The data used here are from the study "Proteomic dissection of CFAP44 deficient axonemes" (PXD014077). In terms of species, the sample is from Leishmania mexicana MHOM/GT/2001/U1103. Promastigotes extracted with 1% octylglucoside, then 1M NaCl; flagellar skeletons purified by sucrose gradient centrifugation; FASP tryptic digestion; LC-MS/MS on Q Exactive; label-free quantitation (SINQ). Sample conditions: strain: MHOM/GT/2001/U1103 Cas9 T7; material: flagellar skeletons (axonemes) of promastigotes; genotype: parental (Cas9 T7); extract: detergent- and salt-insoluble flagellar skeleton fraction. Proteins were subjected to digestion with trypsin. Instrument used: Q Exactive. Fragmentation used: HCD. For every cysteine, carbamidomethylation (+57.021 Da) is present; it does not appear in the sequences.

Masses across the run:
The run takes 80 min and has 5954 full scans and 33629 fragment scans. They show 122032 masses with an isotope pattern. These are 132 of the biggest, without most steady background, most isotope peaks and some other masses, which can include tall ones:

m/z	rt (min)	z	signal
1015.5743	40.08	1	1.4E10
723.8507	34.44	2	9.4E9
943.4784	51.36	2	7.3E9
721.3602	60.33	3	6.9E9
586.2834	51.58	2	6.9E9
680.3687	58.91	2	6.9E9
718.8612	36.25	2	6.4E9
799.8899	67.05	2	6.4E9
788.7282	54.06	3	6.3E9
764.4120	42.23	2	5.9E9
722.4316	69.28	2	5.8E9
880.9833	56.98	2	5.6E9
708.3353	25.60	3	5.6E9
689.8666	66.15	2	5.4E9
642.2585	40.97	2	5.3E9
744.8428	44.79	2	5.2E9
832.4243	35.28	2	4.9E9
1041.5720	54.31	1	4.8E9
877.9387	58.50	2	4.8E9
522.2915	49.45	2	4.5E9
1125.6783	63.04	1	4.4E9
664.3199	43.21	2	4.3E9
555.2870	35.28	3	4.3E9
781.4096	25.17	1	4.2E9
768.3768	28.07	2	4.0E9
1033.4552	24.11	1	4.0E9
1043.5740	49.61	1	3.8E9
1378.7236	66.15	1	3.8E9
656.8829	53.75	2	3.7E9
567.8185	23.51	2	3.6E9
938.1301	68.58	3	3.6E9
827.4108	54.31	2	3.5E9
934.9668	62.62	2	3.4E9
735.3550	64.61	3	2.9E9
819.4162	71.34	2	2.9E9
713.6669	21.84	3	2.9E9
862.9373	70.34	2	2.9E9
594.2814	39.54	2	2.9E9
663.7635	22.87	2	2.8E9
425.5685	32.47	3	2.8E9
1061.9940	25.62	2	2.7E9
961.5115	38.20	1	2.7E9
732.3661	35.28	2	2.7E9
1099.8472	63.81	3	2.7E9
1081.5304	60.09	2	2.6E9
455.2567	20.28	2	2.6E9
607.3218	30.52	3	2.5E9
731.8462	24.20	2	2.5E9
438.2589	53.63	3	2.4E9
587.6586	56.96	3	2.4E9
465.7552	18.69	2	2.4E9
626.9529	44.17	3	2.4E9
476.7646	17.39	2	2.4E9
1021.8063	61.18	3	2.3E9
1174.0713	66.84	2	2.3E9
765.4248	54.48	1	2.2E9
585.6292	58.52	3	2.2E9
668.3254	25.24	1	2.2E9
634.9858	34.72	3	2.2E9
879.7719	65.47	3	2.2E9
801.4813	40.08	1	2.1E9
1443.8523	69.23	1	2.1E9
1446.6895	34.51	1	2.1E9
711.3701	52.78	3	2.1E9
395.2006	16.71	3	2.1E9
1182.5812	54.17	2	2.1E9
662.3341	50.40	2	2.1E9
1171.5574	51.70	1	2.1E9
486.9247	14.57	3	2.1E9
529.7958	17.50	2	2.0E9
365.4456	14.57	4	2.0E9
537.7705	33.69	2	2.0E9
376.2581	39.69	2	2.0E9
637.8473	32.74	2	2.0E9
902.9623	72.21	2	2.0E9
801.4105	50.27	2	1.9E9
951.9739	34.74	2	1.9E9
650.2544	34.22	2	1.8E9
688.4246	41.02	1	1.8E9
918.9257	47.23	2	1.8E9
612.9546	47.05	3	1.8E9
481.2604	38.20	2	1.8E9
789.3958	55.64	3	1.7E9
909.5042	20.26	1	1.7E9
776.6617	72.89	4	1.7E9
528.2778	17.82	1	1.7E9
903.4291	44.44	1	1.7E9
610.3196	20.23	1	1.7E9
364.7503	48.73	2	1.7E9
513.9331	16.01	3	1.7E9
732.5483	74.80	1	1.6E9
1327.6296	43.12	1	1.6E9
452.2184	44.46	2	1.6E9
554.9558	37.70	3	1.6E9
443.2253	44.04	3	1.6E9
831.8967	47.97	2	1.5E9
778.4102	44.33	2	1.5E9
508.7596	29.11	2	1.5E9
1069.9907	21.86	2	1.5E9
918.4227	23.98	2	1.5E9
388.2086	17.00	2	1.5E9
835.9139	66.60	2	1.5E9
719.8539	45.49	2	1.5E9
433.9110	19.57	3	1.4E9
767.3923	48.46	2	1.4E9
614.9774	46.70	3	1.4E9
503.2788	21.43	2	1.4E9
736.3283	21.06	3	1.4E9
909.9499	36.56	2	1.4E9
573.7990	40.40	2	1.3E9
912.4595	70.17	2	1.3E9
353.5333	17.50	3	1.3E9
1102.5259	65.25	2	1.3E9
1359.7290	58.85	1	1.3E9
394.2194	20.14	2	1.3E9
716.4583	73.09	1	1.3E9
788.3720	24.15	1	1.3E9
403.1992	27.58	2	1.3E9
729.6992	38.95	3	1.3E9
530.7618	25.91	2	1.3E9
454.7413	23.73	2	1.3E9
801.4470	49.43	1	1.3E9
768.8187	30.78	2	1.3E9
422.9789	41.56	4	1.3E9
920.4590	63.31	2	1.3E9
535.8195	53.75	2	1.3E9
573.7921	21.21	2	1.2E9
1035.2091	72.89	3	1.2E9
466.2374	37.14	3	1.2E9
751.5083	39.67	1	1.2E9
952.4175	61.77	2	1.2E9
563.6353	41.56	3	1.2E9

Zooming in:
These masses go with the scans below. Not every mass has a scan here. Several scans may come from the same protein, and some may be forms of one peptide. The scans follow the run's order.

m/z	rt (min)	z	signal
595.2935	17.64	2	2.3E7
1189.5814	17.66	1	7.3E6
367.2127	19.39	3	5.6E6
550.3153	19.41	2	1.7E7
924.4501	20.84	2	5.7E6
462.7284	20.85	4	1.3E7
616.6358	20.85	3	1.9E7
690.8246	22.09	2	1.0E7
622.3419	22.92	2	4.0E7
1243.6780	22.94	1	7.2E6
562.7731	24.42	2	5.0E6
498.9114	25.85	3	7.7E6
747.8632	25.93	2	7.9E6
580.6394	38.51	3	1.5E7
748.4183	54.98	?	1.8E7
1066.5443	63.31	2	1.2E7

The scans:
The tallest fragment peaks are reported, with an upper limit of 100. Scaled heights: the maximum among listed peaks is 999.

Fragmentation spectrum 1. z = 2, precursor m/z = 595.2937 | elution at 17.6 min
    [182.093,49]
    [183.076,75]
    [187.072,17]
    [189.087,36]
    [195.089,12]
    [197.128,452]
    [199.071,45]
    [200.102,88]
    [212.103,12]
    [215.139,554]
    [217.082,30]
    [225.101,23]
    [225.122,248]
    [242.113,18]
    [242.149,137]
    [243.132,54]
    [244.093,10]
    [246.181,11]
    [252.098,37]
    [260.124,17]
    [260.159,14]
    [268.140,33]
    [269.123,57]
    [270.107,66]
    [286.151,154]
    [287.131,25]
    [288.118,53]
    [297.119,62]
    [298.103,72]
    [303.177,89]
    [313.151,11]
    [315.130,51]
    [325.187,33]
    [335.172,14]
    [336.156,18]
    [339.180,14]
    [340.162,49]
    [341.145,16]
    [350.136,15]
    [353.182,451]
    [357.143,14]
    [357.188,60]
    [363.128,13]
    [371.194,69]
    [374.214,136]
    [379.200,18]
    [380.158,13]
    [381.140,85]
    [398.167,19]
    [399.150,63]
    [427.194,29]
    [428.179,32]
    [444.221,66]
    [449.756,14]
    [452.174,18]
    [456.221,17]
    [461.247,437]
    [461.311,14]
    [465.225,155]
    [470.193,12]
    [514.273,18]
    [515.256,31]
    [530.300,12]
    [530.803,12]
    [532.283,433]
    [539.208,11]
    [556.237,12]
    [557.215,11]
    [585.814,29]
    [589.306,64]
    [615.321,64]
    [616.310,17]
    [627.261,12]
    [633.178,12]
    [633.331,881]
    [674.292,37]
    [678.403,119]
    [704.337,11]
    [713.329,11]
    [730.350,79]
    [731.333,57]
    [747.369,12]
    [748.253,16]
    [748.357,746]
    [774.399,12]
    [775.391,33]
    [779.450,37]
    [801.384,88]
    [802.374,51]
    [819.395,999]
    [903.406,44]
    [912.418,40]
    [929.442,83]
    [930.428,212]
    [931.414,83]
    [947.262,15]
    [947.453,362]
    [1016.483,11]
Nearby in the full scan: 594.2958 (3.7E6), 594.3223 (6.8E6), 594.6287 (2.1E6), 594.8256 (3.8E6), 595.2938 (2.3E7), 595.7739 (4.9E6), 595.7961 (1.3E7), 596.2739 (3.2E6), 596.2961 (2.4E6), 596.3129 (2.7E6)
Peptide candidates:
1. ELQADTASAQR: 99%
From: Uncharacterized protein (LMXM_07_0960, E9ALB3)
Marked peaks: 819.395 y8, 633.331 y6, 748.357 y7, 215.139 a2, 353.182 b3-H2O, 461.247 y4, 532.283 y5, 947.453 y9, 225.122 b2-H2O, 930.428 y9-NH3, 465.225 y9-H2O(2+), 286.151 y2-NH3, 242.149 LQ internal, 374.214 y3, 303.177 y2, 200.102 QA internal, 801.384 y8-H2O, 929.442 y9-H2O, 730.350 y7-H2O, 371.194 b3, 270.107 ADT-H2O internal, 444.221 y4-NH3, 615.321 y6-H2O, 357.188 y3-NH3, 731.333 y7-NH3, 243.132 b2, 288.118 ADT internal, 802.374 y8-NH3, 315.130 QAD internal, 199.071 DT-H2O internal, 189.087 DT-CO internal, 515.256 y5-NH3, 217.082 DT internal, 242.113 TAS-H2O internal, 514.273 y5-H2O, 260.124 TAS internal, 616.310 y6-NH3, 187.072 AD internal

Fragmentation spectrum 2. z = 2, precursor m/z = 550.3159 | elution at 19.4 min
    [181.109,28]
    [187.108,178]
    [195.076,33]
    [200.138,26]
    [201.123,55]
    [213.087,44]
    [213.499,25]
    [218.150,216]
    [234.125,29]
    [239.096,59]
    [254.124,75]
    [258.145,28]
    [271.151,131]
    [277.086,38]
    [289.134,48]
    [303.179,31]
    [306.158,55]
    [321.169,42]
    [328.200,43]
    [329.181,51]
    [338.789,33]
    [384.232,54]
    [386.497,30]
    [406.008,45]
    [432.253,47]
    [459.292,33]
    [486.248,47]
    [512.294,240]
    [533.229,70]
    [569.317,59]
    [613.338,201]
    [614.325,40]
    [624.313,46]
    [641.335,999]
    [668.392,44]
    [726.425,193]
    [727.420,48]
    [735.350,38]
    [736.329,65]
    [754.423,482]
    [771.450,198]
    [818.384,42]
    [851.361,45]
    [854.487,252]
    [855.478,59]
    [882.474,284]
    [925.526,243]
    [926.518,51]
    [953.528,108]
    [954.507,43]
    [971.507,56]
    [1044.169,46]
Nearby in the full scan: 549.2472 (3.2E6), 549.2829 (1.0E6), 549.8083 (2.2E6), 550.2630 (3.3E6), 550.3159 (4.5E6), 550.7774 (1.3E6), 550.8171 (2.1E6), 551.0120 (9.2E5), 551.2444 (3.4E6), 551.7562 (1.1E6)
Peptide candidates:
1. NRIQELQAK: 99%
From: Uncharacterized protein (LMXM_07_0960, E9ALB3)
Marked peaks: 641.335 b5, 754.423 b6, 882.474 b7, 854.487 a7, 925.526 a8, 512.294 b4, 218.150 y2, 613.338 a5, 726.425 a6, 271.151 b2, 953.528 b8, 254.124 b2-NH3, 201.123 y2-NH3, 384.232 b3, 329.181 y3-NH3, 624.313 b5-NH3, 328.200 y3-H2O, 321.169 b5(2+), 459.292 y4, 200.138 y2-H2O

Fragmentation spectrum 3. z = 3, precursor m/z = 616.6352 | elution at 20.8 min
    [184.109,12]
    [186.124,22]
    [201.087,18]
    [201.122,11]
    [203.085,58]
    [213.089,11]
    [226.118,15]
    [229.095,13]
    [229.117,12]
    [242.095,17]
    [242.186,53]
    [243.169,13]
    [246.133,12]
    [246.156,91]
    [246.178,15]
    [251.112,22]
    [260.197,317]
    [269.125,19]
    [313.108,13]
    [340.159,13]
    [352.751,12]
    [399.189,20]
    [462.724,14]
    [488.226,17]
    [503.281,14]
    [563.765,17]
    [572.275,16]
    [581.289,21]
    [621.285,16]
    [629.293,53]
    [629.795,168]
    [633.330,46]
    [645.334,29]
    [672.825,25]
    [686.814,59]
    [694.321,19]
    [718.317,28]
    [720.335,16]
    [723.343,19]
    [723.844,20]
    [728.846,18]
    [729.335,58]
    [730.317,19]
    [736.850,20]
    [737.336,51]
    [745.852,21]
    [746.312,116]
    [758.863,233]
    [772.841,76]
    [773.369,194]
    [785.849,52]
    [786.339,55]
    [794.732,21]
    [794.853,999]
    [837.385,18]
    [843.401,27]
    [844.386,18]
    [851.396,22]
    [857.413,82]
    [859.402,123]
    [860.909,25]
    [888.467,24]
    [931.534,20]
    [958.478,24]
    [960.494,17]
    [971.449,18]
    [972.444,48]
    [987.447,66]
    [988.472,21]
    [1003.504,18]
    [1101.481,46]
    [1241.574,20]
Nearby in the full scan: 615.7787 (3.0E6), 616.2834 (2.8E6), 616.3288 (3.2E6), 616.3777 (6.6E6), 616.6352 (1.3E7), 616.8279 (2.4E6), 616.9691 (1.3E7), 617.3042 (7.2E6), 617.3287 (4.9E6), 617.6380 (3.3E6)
Peptide candidates:
1. MAEREELQRDNTDLK: 99%
From: Uncharacterized protein (LMXM_07_0960, E9ALB3)
Marked peaks: 794.853 b13(2+), 260.197 y2, 629.795 b10(2+), 859.402 b7, 746.312 b6, 987.447 b8, 686.814 b11(2+), 203.085 b2, 786.339 b13-NH3(2+), 242.186 y2-H2O, 785.849 b13-H2O(2+), 737.336 b12(2+), 718.317 a6, 851.396 b14(2+), 1241.574 b10-NH3, 201.087 AE internal, 563.765 b9-NH3(2+), 488.226 b4, 621.285 b10-NH3(2+), 572.275 b9(2+), 243.169 y2-NH3, 229.117 DL internal, 201.122 DL-CO internal

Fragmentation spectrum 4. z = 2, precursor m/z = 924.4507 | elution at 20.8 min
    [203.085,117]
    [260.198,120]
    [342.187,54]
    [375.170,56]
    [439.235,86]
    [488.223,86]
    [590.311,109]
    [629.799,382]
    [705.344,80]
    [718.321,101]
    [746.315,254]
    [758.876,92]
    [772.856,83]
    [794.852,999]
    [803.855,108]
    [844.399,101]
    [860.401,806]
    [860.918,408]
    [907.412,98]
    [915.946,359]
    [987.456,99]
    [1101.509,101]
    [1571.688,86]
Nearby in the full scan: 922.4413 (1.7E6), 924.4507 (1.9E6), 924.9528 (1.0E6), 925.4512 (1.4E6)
The same neutral mass as scan 3, in a different charge state and at about the same time. Shared peaks include scan 3's b2, b4, b6, b8, b10(2+), b13(2+) and y2.
Peptide candidates:
1. MAEREELQRDNTDLK: 99%
From: Uncharacterized protein (LMXM_07_0960, E9ALB3)
Marked peaks: 794.852 b13(2+), 629.799 b10(2+), 915.946 p-NH3(2+), 746.315 b6, 260.198 y2, 203.085 b2, 590.311 y5, 718.321 a6, 987.456 b8, 758.876 y12(2+), 488.223 b4, 1571.688 b13-NH3, 705.344 y6

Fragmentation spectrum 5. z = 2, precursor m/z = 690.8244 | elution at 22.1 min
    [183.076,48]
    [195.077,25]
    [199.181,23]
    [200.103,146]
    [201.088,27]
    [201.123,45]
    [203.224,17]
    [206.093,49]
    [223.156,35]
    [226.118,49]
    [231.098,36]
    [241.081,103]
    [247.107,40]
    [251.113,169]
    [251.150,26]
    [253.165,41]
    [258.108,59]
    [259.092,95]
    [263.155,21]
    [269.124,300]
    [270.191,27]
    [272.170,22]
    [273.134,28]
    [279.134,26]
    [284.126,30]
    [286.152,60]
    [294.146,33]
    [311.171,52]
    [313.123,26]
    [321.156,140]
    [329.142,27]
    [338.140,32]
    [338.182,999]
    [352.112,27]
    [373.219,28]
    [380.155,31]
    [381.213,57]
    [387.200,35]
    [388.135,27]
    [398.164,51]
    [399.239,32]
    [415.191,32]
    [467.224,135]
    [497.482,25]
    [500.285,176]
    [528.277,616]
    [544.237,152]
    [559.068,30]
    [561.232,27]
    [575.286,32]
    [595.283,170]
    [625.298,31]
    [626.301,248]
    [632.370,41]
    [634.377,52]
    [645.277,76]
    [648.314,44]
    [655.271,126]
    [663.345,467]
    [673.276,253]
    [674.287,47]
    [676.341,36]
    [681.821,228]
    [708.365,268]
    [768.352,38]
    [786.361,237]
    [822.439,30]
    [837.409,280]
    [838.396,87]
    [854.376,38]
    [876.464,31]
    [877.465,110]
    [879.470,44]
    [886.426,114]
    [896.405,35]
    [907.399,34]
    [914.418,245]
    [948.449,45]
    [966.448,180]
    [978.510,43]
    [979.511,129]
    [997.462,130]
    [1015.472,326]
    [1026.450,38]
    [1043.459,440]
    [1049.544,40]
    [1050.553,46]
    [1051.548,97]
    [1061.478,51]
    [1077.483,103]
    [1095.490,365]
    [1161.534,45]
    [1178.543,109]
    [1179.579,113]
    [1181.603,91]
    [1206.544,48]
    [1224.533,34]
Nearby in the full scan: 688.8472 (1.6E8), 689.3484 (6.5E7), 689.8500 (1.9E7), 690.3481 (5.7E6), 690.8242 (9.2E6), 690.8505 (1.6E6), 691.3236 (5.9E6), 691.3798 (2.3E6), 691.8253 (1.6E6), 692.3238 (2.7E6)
Peptide candidates:
1. EREEELQEYR: 99%
From: Uncharacterized protein (LMXM_07_0960, E9ALB3)
Marked peaks: 338.182 y2, 1043.459 b8, 1095.490 y8, 1015.472 a8, 269.124 b2-NH3, 837.409 y6, 708.365 y5, 673.276 b5, 626.301 y9(2+), 914.418 b7, 786.361 b6, 681.821 p-H2O(2+), 966.448 y7, 595.283 y4, 544.237 b4, 321.156 y2-NH3, 467.224 y3, 655.271 b5-H2O, 886.426 a7, 1077.483 y8-H2O, 241.081 EE-H2O internal, 259.092 EE internal, 286.152 b2, 258.108 QE internal, 398.164 b3-NH3, 1206.544 b9, 948.449 y7-H2O, 1026.450 b8-NH3, 768.352 b6-H2O, 231.098 EE-CO internal, 896.405 b7-H2O, 387.200 a3, 415.191 b3, 388.135 EEE internal

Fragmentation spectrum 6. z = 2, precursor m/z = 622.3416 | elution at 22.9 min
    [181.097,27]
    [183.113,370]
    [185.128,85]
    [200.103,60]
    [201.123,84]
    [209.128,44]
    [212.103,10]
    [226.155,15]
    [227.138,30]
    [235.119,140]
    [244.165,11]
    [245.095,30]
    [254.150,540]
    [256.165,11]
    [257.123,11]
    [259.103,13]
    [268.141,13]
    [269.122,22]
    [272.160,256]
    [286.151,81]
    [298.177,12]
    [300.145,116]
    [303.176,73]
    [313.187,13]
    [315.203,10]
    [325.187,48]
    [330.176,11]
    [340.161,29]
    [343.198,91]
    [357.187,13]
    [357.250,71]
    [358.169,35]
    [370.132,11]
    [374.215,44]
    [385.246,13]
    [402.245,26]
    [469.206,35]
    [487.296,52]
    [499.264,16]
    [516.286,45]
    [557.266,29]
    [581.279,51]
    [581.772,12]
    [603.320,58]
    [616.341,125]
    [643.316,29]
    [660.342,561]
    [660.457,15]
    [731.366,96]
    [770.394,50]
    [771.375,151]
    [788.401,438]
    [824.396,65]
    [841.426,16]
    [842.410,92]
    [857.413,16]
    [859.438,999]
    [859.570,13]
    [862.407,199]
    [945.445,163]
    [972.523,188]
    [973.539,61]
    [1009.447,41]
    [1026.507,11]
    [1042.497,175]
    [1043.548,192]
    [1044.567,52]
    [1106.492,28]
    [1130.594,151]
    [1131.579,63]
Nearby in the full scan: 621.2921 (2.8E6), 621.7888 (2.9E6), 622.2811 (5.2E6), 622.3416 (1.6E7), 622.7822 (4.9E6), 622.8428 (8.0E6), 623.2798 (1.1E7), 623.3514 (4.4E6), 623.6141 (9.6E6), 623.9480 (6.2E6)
Peptide candidates:
1. ISAIAQGSNVQR: 99%
From: Uncharacterized protein (LMXM_07_0960, E9ALB3)
Marked peaks: 859.438 y8, 660.342 y6, 254.150 b3-H2O, 788.401 y7, 183.113 b2-H2O, 272.160 b3, 1043.548 y10, 972.523 y9, 1130.594 y11, 771.375 y7-NH3, 842.410 y8-NH3, 343.198 SAIA internal, 185.128 AI internal, 201.123 b2, 286.151 y2-NH3, 303.176 y2, 357.250 a4, 200.103 AQ internal, 603.320 y5, 770.394 y7-H2O, 516.286 y4, 358.169 GSNV internal, 643.316 y6-NH3, 402.245 y3, 499.264 y4-NH3, 841.426 y8-H2O, 313.187 IAQ internal, 259.103 GSN internal, 385.246 b4, 256.165 AIA internal, 244.165 a3, 257.123 AQG internal
Probable second peptide in the scan: HPM[Oxidation]MDELAQR (2+, m/z 622.28): 235.119 b2, 374.215 y3, 487.296 y4, 616.341 y5, 731.366 y6, 862.407 y7, 1009.447 y8, 1106.492 y9

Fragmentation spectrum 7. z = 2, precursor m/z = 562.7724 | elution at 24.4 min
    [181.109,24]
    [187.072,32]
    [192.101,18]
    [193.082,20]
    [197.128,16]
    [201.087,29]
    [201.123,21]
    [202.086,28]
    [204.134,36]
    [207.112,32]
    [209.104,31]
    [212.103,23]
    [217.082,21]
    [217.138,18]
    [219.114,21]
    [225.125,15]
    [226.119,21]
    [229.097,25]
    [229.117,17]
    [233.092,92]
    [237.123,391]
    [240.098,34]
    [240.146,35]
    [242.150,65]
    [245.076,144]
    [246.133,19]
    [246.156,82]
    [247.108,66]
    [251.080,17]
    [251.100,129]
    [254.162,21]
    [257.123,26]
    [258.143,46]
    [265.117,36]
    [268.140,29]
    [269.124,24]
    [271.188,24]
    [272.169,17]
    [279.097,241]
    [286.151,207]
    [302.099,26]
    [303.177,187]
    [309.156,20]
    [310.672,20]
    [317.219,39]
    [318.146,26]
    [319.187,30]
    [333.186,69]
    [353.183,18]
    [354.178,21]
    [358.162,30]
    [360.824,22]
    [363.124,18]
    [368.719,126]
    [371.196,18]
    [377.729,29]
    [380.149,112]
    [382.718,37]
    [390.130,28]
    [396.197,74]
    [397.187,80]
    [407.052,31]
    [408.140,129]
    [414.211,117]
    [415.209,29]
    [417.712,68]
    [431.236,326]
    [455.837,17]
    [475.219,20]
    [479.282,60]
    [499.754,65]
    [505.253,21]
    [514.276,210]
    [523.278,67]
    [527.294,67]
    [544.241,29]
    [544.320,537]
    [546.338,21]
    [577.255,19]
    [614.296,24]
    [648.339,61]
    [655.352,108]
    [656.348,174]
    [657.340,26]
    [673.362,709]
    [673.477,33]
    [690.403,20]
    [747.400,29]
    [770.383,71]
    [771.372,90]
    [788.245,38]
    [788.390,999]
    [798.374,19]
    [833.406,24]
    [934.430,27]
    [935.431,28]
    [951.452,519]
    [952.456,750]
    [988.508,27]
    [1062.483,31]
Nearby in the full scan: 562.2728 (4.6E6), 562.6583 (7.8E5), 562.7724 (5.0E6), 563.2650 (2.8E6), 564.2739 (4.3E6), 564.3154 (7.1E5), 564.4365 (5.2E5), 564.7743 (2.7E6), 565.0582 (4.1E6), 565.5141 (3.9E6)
Peptide candidates:
1. ATYDELQQR selected as M+1: 99%
From: Uncharacterized protein (LMXM_07_0960, E9ALB3)
Marked peaks: 788.390 y6, 952.456 y7 isotope, 673.362 y5, 544.320 y4, 951.452 y7, 237.123 TY-CO internal, 431.236 y3, 279.097 YD internal, 286.151 y2-NH3, 303.177 y2, 245.076 DE internal, 408.140 YDE internal, 251.100 YD-CO internal, 414.211 y3-NH3, 655.352 y5-H2O, 770.383 y6-H2O, 527.294 y4-NH3, 247.108 TY-H2O internal, 242.150 LQ internal, 265.117 TY internal, 358.162 DEL internal, 935.431 y7-NH3 isotope, 390.130 YDE-H2O internal, 934.430 y7-NH3, 318.146 b3-H2O, 257.123 QQ internal, 217.082 DE-CO internal

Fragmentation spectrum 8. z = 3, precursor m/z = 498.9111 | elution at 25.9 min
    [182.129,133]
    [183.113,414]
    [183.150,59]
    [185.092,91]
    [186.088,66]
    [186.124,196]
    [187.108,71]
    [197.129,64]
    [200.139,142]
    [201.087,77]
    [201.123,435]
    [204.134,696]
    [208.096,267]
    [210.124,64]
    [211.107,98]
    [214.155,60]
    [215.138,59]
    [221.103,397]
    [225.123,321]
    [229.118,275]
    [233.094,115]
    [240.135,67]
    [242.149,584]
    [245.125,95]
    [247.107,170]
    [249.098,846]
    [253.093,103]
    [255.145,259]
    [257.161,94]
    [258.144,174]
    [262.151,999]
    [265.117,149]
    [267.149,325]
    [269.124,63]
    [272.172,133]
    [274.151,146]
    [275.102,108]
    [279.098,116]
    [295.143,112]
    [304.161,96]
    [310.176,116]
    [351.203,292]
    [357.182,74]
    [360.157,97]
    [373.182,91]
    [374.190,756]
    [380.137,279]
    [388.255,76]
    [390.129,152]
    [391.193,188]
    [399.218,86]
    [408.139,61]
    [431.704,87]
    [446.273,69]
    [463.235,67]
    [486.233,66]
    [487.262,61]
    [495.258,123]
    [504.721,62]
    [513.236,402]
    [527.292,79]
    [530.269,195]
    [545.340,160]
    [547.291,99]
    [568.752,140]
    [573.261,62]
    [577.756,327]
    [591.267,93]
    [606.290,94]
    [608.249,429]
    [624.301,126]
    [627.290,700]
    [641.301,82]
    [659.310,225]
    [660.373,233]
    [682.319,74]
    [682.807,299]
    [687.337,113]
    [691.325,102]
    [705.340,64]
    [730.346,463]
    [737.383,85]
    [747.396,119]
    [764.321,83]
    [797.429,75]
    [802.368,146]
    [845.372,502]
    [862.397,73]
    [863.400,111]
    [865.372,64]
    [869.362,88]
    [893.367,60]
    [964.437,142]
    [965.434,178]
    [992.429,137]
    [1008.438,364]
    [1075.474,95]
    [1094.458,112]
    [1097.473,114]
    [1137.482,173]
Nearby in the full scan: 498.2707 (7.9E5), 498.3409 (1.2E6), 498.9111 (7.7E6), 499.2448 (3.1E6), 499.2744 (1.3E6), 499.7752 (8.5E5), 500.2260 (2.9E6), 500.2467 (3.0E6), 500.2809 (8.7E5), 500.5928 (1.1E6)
Peptide candidates:
1. LQVEYDAERESR: 99%
From: Uncharacterized protein (LMXM_07_0960, E9ALB3)
Marked peaks: 262.151 y2, 374.190 y6(2+), 627.290 y10(2+), 242.149 b2, 845.372 y7-NH3, 730.346 b6-H2O, 201.123 VE-CO internal, 513.236 y8(2+), 1008.438 y8-NH3, 577.756 y9(2+), 225.123 b2-NH3, 682.807 y11-NH3(2+), 229.118 VE internal, 659.310 y5-NH3, 530.269 y4-NH3, 391.193 y3, 1137.482 y9-NH3, 390.129 EYD-H2O internal, 274.151 y4(2+), 568.752 y9-H2O(2+), 279.098 YD internal, 691.325 y11(2+), 547.291 y4, 211.107 VE-H2O internal, 245.125 y2-NH3, 373.182 y3-H2O, 431.704 y7(2+), 201.087 AE internal, 682.319 y11-H2O(2+), 862.397 y7, 486.233 AERE internal, 504.721 y8-NH3(2+), 408.139 EYD internal, 214.155 a2

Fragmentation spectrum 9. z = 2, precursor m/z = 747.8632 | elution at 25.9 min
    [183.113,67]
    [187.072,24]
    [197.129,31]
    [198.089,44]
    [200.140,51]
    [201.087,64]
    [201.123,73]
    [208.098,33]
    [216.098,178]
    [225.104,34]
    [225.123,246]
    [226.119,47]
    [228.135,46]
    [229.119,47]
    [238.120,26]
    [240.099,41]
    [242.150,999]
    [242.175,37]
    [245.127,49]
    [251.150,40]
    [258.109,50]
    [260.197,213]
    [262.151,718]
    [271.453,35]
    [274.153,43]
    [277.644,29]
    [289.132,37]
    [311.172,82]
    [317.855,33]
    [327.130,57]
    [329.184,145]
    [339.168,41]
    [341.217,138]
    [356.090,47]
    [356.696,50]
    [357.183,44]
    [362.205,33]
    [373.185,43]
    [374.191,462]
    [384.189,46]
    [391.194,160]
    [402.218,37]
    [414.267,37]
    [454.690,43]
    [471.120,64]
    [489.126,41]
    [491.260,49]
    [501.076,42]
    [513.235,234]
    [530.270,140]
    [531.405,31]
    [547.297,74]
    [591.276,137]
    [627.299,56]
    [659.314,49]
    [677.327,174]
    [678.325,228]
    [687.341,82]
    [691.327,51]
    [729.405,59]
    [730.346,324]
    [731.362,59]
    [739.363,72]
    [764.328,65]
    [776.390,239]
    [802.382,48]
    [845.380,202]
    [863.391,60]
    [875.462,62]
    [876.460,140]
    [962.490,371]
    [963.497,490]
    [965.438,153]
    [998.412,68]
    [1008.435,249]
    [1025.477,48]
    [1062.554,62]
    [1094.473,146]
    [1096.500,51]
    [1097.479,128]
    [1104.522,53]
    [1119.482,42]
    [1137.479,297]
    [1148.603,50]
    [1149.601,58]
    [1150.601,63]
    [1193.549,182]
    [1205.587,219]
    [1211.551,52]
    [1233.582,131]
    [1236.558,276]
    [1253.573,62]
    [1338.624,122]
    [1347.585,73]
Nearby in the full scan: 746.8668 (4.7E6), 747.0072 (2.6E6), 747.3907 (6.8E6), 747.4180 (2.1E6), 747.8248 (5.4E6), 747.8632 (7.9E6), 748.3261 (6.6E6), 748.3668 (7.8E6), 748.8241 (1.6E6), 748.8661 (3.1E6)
Same neutral mass as scan 8, at another charge and at about the same time. The peaks in common include scan 8's b2, y2, y3, y4, y6(2+), y8(2+), y10(2+) and y11(2+).
Peptide candidates:
1. LQVEYDAERESR: 99%
From: Uncharacterized protein (LMXM_07_0960, E9ALB3)
Marked peaks: 242.150 b2, 262.151 y2, 374.191 y6(2+), 730.346 b6-H2O, 1137.479 y9-NH3, 1236.558 y10-NH3, 1008.435 y8-NH3, 225.123 b2-NH3, 513.235 y8(2+), 1205.587 a10, 845.380 y7-NH3, 391.194 y3, 530.270 y4-NH3, 341.217 b3, 1233.582 b10, 547.297 y4, 201.123 VE-CO internal, 739.363 p-NH3(2+), 201.087 AE internal, 1253.573 y10, 627.299 y10(2+), 1104.522 b9, 691.327 y11(2+), 200.140 QV-CO internal, 659.314 y5-NH3, 245.127 y2-NH3, 1025.477 y8, 229.119 VE internal, 228.135 QV internal, 373.185 y3-H2O, 187.072 DA internal

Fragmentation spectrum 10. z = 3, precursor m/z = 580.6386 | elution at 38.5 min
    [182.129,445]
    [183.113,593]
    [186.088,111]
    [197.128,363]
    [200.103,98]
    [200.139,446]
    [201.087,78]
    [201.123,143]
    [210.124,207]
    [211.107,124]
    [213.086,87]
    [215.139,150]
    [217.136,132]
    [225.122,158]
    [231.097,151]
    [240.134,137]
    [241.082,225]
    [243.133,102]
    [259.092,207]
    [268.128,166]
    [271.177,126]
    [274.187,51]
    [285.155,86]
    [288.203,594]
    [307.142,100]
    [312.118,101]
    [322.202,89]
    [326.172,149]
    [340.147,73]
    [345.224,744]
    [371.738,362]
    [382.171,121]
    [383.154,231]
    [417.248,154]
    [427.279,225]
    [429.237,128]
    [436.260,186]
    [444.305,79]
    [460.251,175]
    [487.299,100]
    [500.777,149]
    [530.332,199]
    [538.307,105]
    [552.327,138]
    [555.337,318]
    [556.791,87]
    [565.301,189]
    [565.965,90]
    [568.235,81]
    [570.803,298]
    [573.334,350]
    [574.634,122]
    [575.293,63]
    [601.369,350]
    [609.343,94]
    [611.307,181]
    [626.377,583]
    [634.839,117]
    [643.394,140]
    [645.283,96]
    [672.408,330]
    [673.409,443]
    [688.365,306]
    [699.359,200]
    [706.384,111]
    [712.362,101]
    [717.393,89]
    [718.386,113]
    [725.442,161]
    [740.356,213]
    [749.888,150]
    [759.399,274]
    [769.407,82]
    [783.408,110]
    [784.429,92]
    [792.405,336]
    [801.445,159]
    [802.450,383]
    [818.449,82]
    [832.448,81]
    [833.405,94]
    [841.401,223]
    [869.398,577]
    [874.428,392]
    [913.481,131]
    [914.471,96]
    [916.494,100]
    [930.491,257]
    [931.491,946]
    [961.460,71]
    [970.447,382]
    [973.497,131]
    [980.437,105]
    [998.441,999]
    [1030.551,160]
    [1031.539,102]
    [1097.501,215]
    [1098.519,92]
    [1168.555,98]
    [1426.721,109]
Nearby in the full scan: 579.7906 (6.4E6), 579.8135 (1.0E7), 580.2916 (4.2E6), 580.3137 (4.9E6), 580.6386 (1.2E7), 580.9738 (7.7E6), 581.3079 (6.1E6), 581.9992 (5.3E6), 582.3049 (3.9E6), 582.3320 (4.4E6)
Peptide candidates:
1. [Gln->pyro-Glu]-QLTEREEEVAQLRR: 98%
From: Uncharacterized protein (LMXM_07_0960, E9ALB3)
Marked peaks: 998.441 b8, 626.377 y5-NH3, 869.398 b7, 970.447 a8, 197.128 a2, 371.738 y6(2+), 555.337 y4-NH3, 427.279 y3-NH3, 841.401 a7, 1097.501 b9, 740.356 b6, 699.359 y11-NH3(2+), 565.301 y9(2+), 436.260 y7(2+), 611.307 b5, 725.442 y6-NH3, 225.122 b2, 749.888 y12-NH3(2+), 500.777 y8(2+), 326.172 b3, 643.394 y5, 574.634 p-H2O(3+), 634.839 y10-NH3(2+), 783.408 b13(2+), 980.437 b8-H2O, 712.362 a6, 1168.555 b10, 322.202 y5(2+), 556.791 y9-NH3(2+), 444.305 y3

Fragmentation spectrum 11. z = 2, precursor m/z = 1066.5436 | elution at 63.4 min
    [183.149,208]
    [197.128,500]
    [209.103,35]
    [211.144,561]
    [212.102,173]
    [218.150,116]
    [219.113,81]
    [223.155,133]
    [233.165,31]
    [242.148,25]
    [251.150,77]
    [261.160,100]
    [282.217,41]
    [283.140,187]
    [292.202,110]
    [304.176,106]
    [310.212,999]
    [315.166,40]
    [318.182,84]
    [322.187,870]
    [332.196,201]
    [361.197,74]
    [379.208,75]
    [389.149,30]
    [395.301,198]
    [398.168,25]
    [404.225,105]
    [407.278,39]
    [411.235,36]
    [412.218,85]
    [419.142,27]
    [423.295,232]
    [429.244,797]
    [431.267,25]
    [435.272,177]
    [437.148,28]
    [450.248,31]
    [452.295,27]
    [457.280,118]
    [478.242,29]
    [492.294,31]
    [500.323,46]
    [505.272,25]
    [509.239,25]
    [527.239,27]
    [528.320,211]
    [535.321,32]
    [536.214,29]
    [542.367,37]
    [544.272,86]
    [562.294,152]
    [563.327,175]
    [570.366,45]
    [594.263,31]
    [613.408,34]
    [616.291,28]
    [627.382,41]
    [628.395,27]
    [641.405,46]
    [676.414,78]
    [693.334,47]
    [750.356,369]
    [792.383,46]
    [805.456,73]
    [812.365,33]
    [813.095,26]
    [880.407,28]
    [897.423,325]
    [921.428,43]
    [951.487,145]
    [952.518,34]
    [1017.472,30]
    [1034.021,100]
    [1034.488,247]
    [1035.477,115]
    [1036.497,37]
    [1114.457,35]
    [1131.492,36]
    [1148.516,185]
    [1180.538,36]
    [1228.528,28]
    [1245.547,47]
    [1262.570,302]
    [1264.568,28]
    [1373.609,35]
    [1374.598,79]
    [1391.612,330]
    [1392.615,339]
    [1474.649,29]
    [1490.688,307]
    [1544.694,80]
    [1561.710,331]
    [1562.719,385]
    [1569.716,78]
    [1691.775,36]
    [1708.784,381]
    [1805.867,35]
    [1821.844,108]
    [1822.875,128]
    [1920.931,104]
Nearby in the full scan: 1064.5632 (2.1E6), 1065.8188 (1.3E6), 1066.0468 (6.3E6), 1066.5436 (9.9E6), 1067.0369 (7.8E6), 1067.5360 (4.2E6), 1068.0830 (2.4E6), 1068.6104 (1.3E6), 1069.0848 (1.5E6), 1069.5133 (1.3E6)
Peptide candidates: none found
Seems to contain ions of: LAHIQLEFCVETFDPNAK (2+, m/z 1066.53): 218.150 y2, 322.187 b3, 429.244 y4, 435.272 b4, 544.272 y5, 563.327 b5, 676.414 b6, 805.456 b7, 921.428 y8, 952.518 b8, 1180.538 y10, 1569.716 y13

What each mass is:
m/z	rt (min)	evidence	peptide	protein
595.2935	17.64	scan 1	ELQADTASAQR	Uncharacterized protein (E9ALB3)
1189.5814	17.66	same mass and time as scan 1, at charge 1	ELQADTASAQR	Uncharacterized protein (E9ALB3)
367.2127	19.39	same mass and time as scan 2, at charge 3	NRIQELQAK	Uncharacterized protein (E9ALB3)
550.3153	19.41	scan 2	NRIQELQAK	Uncharacterized protein (E9ALB3)
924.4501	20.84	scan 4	MAEREELQRDNTDLK	Uncharacterized protein (E9ALB3)
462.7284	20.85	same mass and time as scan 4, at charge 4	MAEREELQRDNTDLK	Uncharacterized protein (E9ALB3)
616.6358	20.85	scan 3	MAEREELQRDNTDLK	Uncharacterized protein (E9ALB3)
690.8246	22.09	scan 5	EREEELQEYR	Uncharacterized protein (E9ALB3)
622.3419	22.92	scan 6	ISAIAQGSNVQR	Uncharacterized protein (E9ALB3)
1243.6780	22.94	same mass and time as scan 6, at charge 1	ISAIAQGSNVQR	Uncharacterized protein (E9ALB3)
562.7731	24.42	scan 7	ATYDELQQR selected as M+1	Uncharacterized protein (E9ALB3)
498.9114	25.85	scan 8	LQVEYDAERESR	Uncharacterized protein (E9ALB3)
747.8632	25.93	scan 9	LQVEYDAERESR	Uncharacterized protein (E9ALB3)
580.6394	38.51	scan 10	[Gln->pyro-Glu]-QLTEREEEVAQLRR	Uncharacterized protein (E9ALB3)
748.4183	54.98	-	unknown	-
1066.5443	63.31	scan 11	unknown	-

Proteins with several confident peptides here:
- Scans 1, 2, 3, 4, 5, 6, 7, 8, 9 and 10: 8 peptides of Uncharacterized protein (LMXM_07_0960, E9ALB3). These scans cover residues 462-472, 475-489, 580-588, 623-634, 687-700, 714-722, 736-745 and 770-781 of its 1155 residues.